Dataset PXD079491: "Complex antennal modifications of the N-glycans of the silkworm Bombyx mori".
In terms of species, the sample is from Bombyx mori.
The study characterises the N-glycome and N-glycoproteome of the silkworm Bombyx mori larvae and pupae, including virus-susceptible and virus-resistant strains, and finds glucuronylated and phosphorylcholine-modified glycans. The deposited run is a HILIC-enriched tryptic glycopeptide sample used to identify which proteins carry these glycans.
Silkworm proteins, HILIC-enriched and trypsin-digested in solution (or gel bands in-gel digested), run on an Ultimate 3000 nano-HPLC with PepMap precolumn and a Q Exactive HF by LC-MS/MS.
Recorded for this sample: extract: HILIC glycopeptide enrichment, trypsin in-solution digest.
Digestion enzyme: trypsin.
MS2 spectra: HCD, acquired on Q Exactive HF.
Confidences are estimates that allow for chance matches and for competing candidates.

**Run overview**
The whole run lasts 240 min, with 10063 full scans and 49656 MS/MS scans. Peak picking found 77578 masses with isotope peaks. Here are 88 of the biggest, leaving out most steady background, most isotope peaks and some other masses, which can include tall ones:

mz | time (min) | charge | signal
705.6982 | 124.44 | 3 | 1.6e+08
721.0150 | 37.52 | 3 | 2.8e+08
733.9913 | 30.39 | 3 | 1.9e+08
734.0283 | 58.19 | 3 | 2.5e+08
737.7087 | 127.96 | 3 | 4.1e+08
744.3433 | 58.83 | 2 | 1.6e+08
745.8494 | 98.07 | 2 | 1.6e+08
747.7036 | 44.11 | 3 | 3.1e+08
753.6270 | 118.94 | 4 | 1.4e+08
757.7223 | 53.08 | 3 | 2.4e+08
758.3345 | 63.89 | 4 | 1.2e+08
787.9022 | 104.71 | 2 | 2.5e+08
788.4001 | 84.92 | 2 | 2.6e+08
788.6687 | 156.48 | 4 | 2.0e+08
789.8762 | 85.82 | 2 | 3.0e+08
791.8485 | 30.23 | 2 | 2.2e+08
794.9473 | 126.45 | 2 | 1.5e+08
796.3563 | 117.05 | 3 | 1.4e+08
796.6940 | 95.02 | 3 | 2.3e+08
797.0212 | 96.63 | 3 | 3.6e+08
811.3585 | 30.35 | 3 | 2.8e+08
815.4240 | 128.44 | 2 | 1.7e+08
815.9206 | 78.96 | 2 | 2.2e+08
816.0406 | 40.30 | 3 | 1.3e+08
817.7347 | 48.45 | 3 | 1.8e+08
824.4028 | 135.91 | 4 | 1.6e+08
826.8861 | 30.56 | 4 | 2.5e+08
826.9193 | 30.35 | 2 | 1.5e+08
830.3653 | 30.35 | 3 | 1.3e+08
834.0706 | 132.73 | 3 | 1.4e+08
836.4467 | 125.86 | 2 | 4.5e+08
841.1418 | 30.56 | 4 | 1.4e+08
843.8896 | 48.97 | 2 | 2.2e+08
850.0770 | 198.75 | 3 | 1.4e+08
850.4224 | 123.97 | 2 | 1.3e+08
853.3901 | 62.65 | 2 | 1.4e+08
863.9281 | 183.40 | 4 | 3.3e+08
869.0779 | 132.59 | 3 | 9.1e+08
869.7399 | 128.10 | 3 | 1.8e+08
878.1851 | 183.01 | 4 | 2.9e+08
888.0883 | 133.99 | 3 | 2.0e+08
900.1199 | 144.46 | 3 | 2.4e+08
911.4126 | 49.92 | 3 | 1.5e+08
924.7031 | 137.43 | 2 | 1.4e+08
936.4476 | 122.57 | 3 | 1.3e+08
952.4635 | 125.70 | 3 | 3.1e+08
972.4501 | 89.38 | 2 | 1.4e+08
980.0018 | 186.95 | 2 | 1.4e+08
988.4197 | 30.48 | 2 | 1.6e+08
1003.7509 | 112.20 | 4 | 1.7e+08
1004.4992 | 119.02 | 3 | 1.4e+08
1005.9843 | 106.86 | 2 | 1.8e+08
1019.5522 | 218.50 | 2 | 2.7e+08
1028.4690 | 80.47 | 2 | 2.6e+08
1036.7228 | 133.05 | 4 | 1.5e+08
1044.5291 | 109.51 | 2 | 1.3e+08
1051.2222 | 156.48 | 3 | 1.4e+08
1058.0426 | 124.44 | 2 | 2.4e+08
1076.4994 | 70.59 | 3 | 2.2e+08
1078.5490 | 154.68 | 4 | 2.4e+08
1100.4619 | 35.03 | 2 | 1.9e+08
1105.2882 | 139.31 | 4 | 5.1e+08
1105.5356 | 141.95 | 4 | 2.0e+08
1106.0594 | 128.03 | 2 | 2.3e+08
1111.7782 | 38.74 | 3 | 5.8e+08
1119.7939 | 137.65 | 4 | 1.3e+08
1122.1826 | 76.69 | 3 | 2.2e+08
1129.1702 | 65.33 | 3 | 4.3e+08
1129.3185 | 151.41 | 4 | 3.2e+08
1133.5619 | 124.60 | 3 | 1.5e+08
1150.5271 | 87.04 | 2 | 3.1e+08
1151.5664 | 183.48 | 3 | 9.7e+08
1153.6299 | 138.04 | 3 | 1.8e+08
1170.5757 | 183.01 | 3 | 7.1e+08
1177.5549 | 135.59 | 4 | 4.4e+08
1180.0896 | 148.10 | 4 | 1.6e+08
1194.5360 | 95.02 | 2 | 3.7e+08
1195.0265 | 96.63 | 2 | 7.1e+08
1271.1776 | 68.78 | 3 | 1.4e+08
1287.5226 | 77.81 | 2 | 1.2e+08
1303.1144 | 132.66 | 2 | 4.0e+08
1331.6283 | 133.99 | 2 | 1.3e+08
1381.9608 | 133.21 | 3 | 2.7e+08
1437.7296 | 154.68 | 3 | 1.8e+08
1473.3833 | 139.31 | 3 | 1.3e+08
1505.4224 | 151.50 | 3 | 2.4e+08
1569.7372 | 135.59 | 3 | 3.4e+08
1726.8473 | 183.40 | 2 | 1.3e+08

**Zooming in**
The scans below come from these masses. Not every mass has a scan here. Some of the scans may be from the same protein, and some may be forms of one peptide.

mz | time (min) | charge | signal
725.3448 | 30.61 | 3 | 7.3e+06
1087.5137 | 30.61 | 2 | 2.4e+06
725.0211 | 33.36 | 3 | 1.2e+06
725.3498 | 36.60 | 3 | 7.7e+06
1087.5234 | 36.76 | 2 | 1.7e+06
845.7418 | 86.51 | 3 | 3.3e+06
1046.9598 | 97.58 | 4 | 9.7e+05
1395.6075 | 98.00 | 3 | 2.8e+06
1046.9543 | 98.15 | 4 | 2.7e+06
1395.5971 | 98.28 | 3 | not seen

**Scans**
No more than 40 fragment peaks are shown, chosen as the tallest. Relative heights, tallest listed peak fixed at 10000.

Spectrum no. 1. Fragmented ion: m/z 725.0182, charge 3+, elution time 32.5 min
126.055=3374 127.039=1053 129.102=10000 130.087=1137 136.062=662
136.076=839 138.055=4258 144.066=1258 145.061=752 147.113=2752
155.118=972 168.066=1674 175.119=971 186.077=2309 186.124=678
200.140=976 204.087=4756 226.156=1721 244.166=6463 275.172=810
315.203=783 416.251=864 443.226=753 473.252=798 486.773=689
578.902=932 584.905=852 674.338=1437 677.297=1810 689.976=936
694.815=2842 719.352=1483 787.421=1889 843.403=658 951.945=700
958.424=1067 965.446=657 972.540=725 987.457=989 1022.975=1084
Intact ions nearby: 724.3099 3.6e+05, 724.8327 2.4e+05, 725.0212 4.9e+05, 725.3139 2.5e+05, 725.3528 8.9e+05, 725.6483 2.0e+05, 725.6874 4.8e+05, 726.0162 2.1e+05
Fragment annotation: 129.102 (y1-H2O), 130.087 (y1-NH3), 147.113 (y1), 200.140 (b2), 226.156 (y2-H2O), 244.166 (y2), 315.203 (y3), 416.251 (y4), 443.226 (b5), 486.773 (y9²⁺), 674.338 (y6), 787.421 (y7), 843.403 (b9), 951.945 (y18²⁺), 958.424 (b10), 965.446 (b19²⁺), 972.540 (y9), 987.457 (y19²⁺), 1022.975 (y20²⁺)
Potential peptides:
  KAAGDTNGQDENGKIEETAPK | high
Source protein: DNA-(apurinic or apyrimidinic site) endonuclease (101739740, A0A8R1WKP2)

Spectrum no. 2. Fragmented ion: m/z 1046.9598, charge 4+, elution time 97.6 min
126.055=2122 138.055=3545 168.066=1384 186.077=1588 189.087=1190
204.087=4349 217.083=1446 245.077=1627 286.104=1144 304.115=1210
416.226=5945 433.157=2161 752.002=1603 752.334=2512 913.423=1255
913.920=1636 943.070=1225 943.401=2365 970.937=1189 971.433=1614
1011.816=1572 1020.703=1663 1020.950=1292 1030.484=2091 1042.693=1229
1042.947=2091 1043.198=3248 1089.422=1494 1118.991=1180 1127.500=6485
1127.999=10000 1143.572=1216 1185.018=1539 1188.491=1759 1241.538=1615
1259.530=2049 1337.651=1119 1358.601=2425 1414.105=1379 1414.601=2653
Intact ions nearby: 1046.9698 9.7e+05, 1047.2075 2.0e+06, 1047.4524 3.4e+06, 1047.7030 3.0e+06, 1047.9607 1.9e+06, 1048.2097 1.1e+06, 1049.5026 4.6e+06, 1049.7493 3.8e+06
Fragment annotation: 189.087 (b2), 217.083 (int. TD), 245.077 (int. DE), 286.104 (b3-H2O), 304.115 (b3), 416.226 (y4), 433.157 (b4), 752.002 (y21³⁺), 752.334 (y21³⁺+i), 913.423 (y17²⁺), 913.920 (y17²⁺+i), 943.070 (y26³⁺), 943.401 (y26³⁺+i), 970.937 (y18²⁺), 971.433 (y18²⁺+i), 1030.484 (y9), 1042.693 (precursor-NH3⁴⁺), 1042.947 (precursor-NH3⁴⁺+i), 1043.198 (precursor-NH3⁴⁺+2i), 1089.422 (b10), 1118.991 (y21-NH3²⁺), 1127.500 (y21²⁺), 1127.999 (y21²⁺+i), 1143.572 (y10), 1188.491 (b11), 1241.538 (y23²⁺), 1259.530 (b12), 1337.651 (y12), 1358.601 (b13), 1414.105 (y26²⁺), 1414.601 (y26²⁺+i)
Potential peptides:
  STDEPSVEDEVAVSEENNPSEDGSETNGHIEEEQVPSGR | fairly high
Source protein: DNA-(apurinic or apyrimidinic site) endonuclease (101739740, A0A8R1WKP2)

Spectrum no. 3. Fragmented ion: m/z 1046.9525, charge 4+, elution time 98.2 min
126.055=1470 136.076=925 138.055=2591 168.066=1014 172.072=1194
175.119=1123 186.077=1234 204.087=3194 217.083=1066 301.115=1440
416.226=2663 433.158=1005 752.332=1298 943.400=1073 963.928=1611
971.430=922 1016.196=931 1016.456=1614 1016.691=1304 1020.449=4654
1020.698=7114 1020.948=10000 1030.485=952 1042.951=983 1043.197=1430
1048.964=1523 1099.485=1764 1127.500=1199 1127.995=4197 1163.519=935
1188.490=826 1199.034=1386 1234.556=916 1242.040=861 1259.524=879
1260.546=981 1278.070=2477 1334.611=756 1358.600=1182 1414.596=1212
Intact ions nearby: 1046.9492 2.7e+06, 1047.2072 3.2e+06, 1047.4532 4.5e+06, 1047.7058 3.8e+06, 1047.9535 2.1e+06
Same precursor as scan 2. Shared peaks include that scan's b4, b11, b12, b13, y4, y9 and y21²⁺.
Fragment annotation: 175.119 (y1), 416.226 (y4), 433.158 (b4), 1030.485 (y9), 1127.500 (y21²⁺), 1188.490 (b11), 1259.524 (b12), 1358.600 (b13)
Potential peptides:
  STDEPSVEDEVAVSEENNPSEDGSETNGHIEEEQVPSGR | low
Source protein: DNA-(apurinic or apyrimidinic site) endonuclease (101739740, A0A8R1WKP2), if the peptide is right

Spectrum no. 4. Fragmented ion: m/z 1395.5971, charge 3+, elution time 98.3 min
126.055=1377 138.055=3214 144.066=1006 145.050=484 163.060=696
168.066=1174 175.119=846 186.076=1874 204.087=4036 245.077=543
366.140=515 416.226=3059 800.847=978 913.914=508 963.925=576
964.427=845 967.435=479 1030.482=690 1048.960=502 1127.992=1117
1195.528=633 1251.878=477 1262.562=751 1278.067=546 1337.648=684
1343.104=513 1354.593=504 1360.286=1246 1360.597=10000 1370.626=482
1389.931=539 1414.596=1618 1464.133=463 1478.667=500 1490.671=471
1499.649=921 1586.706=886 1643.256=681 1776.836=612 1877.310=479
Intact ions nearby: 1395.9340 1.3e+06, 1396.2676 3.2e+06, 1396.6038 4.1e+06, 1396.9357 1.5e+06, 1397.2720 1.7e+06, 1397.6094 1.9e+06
Same neutral mass as scan 2, at another charge. The peaks in common include that scan's y4, y9 and y12.
Fragment annotation: 175.119 (y1), 416.226 (y4), 1030.482 (y9), 1337.648 (y12), 1389.931 (precursor-NH3³⁺)
Potential peptides:
  STDEPSVEDEVAVSEENNPSEDGSETNGHIEEEQVPSGR | low
Source protein: DNA-(apurinic or apyrimidinic site) endonuclease (101739740, A0A8R1WKP2), if the peptide is right

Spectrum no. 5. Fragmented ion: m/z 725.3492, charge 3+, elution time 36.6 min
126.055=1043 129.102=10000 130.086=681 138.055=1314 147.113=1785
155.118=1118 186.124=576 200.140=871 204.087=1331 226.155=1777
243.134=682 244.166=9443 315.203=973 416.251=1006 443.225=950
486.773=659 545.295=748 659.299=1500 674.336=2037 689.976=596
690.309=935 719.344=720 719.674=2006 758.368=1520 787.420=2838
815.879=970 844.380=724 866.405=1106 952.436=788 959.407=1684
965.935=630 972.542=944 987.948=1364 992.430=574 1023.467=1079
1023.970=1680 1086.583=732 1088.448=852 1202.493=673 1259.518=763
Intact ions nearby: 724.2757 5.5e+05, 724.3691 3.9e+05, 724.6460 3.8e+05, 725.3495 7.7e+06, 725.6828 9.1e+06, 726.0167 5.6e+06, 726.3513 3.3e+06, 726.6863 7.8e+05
Compared with scan 1, this peptide measures about 0.99 Da heavier. Recurring here: that scan's y1, y2, y3, y4, y6, y7, y9 and y9²⁺. Moved by the same mass, divided by the ion's charge: that scan's b9 to 844.380, b10 to 959.407, b19²⁺ to 965.935, y18²⁺ to 952.436, y19²⁺ to 987.948.
Fragment annotation: 129.102 (y1-H2O), 130.086 (y1-NH3), 147.113 (y1), 186.124 (int. GK), 200.140 (b2), 226.155 (y2-H2O), 243.134 (int. IE), 244.166 (y2), 315.203 (y3), 416.251 (y4), 443.225 (b5), 486.773 (y9²⁺), 545.295 (y5), 659.299 (b7), 674.336 (y6), 719.344 (precursor-H2O³⁺), 719.674 (precursor-NH3³⁺), 758.368 (y14²⁺), 787.420 (y7), 815.879 (y15²⁺), 844.380 (b9), 866.405 (y16²⁺), 952.436 (y18²⁺), 959.407 (b10), 965.935 (b19²⁺), 972.542 (y9), 987.948 (y19²⁺), 1023.467 (y20²⁺), 1023.970 (y20²⁺+i), 1086.583 (y10), 1088.448 (b11), 1202.493 (b12), 1259.518 (b13)
Potential peptides:
  KAAGDTN[Deamidated]GQDENGKIEETAPK | high
Source protein: DNA-(apurinic or apyrimidinic site) endonuclease (101739740, A0A8R1WKP2)

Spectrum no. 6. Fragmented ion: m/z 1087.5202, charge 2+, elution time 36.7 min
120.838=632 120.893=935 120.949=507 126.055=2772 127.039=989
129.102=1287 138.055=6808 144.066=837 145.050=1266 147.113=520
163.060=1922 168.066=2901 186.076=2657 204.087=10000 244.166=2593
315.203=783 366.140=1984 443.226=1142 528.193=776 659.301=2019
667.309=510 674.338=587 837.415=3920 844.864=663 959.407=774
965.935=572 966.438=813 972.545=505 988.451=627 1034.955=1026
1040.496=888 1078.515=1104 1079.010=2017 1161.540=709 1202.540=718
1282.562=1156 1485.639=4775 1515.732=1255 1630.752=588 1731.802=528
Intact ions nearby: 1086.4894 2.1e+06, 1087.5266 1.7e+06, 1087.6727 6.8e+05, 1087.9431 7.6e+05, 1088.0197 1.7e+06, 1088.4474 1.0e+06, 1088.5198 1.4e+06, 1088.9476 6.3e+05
Same neutral mass as scan 5, in a different charge state and at about the same time. The peaks in common include scan 5's b7, b10, b19²⁺, y1, y2, y3, y6 and y9.
Fragment annotation: 129.102 (y1-H2O), 147.113 (y1), 244.166 (y2), 315.203 (y3), 443.226 (b5), 659.301 (b7), 674.338 (y6), 959.407 (b10), 965.935 (b19²⁺), 966.438 (b19²⁺+i), 972.545 (y9), 1078.515 (precursor-H2O²⁺), 1079.010 (precursor-NH3²⁺), 1515.732 (y14), 1630.752 (y15), 1731.802 (y16)
Potential peptides:
  KAAGDTN[Deamidated]GQDENGKIEETAPK | fairly high
Source protein: DNA-(apurinic or apyrimidinic site) endonuclease (101739740, A0A8R1WKP2)

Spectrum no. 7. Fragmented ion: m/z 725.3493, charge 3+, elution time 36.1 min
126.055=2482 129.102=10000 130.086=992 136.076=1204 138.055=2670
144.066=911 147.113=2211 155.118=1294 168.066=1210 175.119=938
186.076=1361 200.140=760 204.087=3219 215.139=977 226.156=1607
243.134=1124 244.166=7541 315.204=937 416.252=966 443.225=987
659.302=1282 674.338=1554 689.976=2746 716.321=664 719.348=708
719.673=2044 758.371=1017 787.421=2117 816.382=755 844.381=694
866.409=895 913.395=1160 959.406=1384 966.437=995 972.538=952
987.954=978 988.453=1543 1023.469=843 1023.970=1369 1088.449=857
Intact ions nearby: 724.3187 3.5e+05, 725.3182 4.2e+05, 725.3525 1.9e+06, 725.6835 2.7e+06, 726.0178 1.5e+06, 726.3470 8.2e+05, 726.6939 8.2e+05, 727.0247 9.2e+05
The same neutral mass as scan 6, at another charge. Recurring here: that scan's b5, b7, b10, y1, y2, y3, y6 and y9.
Fragment annotation: 129.102 (y1-H2O), 130.086 (y1-NH3), 147.113 (y1), 200.140 (b2), 215.139 (int. IE-CO), 226.156 (y2-H2O), 243.134 (int. IE), 244.166 (y2), 315.204 (y3), 416.252 (y4), 443.225 (b5), 659.302 (b7), 674.338 (y6), 716.321 (b8), 719.348 (precursor-H2O³⁺), 719.673 (precursor-NH3³⁺), 758.371 (y14²⁺), 787.421 (y7), 816.382 (a9), 844.381 (b9), 866.409 (y16²⁺), 959.406 (b10), 972.538 (y9), 987.954 (y19²⁺), 988.453 (y19²⁺+i), 1023.469 (y20²⁺), 1023.970 (y20²⁺+i), 1088.449 (b11)
Potential peptides:
  KAAGDTN[Deamidated]GQDENGKIEETAPK | high
Source protein: DNA-(apurinic or apyrimidinic site) endonuclease (101739740, A0A8R1WKP2)

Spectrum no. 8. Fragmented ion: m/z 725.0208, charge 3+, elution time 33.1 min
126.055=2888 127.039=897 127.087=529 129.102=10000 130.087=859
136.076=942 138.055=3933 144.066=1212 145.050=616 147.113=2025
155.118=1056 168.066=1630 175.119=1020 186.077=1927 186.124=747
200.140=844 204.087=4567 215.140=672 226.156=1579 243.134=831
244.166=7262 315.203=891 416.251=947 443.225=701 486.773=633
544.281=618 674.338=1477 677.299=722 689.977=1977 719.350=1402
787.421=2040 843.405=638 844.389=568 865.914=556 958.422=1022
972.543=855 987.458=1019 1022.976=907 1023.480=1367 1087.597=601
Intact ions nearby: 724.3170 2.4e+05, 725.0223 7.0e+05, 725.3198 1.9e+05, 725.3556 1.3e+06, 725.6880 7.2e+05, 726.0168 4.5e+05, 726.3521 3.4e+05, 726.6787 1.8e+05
Same precursor as scan 1. The peaks in common include scan 1's y3, y4, y6, y7, y9, y9²⁺, y19²⁺ and y20²⁺.
Fragment annotation: 127.087 (b3-H2O²⁺), 129.102 (y1-H2O), 130.087 (y1-NH3), 147.113 (y1), 200.140 (b2), 226.156 (y2-H2O), 244.166 (y2), 315.203 (y3), 416.251 (y4), 443.225 (b5), 486.773 (y9²⁺), 674.338 (y6), 719.350 (precursor-NH3³⁺), 787.421 (y7), 843.405 (b9), 865.914 (y16²⁺), 958.422 (b10), 972.543 (y9), 987.458 (y19²⁺), 1022.976 (y20²⁺), 1023.480 (y20²⁺+i)
Potential peptides:
  KAAGDTNGQDENGKIEETAPK | high
Source protein: DNA-(apurinic or apyrimidinic site) endonuclease (101739740, A0A8R1WKP2)

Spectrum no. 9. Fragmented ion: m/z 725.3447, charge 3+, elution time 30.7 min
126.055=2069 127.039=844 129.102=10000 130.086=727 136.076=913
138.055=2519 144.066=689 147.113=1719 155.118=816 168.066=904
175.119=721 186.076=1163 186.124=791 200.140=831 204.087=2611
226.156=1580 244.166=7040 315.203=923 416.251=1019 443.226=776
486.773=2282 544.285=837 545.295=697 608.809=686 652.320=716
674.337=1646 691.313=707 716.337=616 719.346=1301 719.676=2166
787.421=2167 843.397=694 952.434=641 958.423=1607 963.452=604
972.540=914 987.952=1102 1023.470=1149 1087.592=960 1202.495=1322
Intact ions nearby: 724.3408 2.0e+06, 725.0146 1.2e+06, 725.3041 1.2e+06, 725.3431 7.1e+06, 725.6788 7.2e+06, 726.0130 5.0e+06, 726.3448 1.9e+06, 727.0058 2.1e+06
The same precursor as scan 5, but 6 min earlier. A modification may sit on another residue here, which would move the fragments between the two sites. The peaks in common include that scan's y5, y6, y7, y9, y9²⁺, y18²⁺, y19²⁺ and y20²⁺.
Fragment annotation: 129.102 (y1-H2O), 130.086 (y1-NH3), 147.113 (y1), 186.124 (int. GK), 200.140 (b2), 226.156 (y2-H2O), 244.166 (y2), 315.203 (y3), 416.251 (y4), 443.226 (b5), 486.773 (y9²⁺), 544.285 (y10²⁺), 545.295 (y5), 608.809 (y11²⁺), 674.337 (y6), 719.346 (precursor-H2O³⁺), 719.676 (precursor-NH3³⁺), 787.421 (y7), 843.397 (b9), 952.434 (y18²⁺), 958.423 (b10), 972.540 (y9), 987.952 (y19²⁺), 1023.470 (y20²⁺), 1202.495 (b12)
Potential peptides:
  KAAGDTNGQDEN[Deamidated]GKIEETAPK | high
Source protein: DNA-(apurinic or apyrimidinic site) endonuclease (101739740, A0A8R1WKP2)

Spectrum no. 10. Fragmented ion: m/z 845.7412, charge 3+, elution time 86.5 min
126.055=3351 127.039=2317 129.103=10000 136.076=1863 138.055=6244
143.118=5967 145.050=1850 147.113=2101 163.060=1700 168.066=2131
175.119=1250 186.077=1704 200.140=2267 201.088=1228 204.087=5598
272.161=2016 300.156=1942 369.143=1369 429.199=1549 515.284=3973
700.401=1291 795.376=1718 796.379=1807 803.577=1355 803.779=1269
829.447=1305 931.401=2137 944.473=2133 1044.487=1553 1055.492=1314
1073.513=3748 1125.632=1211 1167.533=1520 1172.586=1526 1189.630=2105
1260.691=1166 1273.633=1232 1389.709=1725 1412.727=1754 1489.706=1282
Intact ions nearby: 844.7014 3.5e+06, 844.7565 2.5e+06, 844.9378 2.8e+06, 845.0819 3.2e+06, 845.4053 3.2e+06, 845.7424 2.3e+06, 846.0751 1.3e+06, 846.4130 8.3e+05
Fragment annotation: 129.103 (y1-H2O), 147.113 (y1), 200.140 (b2), 272.161 (y3-NH3), 515.284 (y5), 700.401 (y7), 829.447 (y8), 931.401 (b9), 944.473 (y9), 1044.487 (b10), 1073.513 (y10), 1167.533 (y22²⁺), 1172.586 (y11), 1273.633 (y12), 1489.706 (y14)
Potential peptides:
  AKAEEAESDISETVEDEGKPEAAK isolated at M+2 | fairly high
Source protein: DNA-(apurinic or apyrimidinic site) endonuclease (101739740, A0A8R1WKP2)

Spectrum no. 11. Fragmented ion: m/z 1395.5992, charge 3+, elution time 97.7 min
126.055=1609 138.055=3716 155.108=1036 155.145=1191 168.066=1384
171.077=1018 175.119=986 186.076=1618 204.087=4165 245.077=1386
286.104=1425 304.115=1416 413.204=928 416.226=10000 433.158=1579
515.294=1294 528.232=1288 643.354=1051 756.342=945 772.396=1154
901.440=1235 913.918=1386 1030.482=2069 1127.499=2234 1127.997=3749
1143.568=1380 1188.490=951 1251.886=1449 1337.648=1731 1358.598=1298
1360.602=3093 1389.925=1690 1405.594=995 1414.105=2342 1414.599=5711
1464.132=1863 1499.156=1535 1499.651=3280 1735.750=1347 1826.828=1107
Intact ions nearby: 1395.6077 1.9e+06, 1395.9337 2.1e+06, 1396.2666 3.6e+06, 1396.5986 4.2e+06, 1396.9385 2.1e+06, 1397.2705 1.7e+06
The same neutral mass as scan 2, in a different charge state and at about the same time. Recurring here: that scan's b11, b13, y4, y9, y10, y12, y21²⁺ and y26²⁺.
Fragment annotation: 171.077 (b2-H2O), 175.119 (y1), 245.077 (int. DE), 286.104 (b3-H2O), 304.115 (b3), 413.204 (int. EPSV), 416.226 (y4), 433.158 (b4), 515.294 (y5), 528.232 (int. PSVED), 643.354 (y6), 772.396 (y7), 901.440 (y8), 1030.482 (y9), 1127.499 (y21²⁺), 1127.997 (y21²⁺+i), 1143.568 (y10), 1188.490 (b11), 1337.648 (y12), 1358.598 (b13), 1389.925 (precursor-NH3³⁺), 1405.594 (y26-NH3²⁺), 1414.105 (y26²⁺), 1414.599 (y26²⁺+i), 1499.156 (y28²⁺), 1499.651 (y28²⁺+i)
Potential peptides:
  STDEPSVEDEVAVSEENNPSEDGSETNGHIEEEQVPSGR | fairly high
Source protein: DNA-(apurinic or apyrimidinic site) endonuclease (101739740, A0A8R1WKP2)

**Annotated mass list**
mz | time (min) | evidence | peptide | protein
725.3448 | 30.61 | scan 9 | KAAGDTNGQDEN[Deamidated]GKIEETAPK | DNA-(apurinic or apyrimidinic site) endonuclease (A0A8R1WKP2)
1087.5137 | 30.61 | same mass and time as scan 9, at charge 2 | KAAGDTNGQDEN[Deamidated]GKIEETAPK | DNA-(apurinic or apyrimidinic site) endonuclease (A0A8R1WKP2)
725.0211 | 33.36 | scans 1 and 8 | KAAGDTNGQDENGKIEETAPK | DNA-(apurinic or apyrimidinic site) endonuclease (A0A8R1WKP2)
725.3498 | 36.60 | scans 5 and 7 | KAAGDTN[Deamidated]GQDENGKIEETAPK | DNA-(apurinic or apyrimidinic site) endonuclease (A0A8R1WKP2)
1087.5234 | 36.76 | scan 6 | KAAGDTN[Deamidated]GQDENGKIEETAPK | DNA-(apurinic or apyrimidinic site) endonuclease (A0A8R1WKP2)
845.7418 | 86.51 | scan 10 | AKAEEAESDISETVEDEGKPEAAK isolated at M+2 | DNA-(apurinic or apyrimidinic site) endonuclease (A0A8R1WKP2)
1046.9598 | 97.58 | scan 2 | STDEPSVEDEVAVSEENNPSEDGSETNGHIEEEQVPSGR | DNA-(apurinic or apyrimidinic site) endonuclease (A0A8R1WKP2)
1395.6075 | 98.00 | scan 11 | STDEPSVEDEVAVSEENNPSEDGSETNGHIEEEQVPSGR | DNA-(apurinic or apyrimidinic site) endonuclease (A0A8R1WKP2)
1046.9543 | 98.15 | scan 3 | STDEPSVEDEVAVSEENNPSEDGSETNGHIEEEQVPSGR (uncertain) | DNA-(apurinic or apyrimidinic site) endonuclease (A0A8R1WKP2), if the peptide is right
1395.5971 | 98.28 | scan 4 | STDEPSVEDEVAVSEENNPSEDGSETNGHIEEEQVPSGR (uncertain) | DNA-(apurinic or apyrimidinic site) endonuclease (A0A8R1WKP2), if the peptide is right

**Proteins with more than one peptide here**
- Scans 1, 2, 5, 6, 7, 8, 9, 10 and 11: 3 peptides of DNA-(apurinic or apyrimidinic site) endonuclease (101739740, A0A8R1WKP2). These scans cover residues 60-80, 96-134 and 178-201 of its 632 residues. Scans 3 and 4 may belong here too.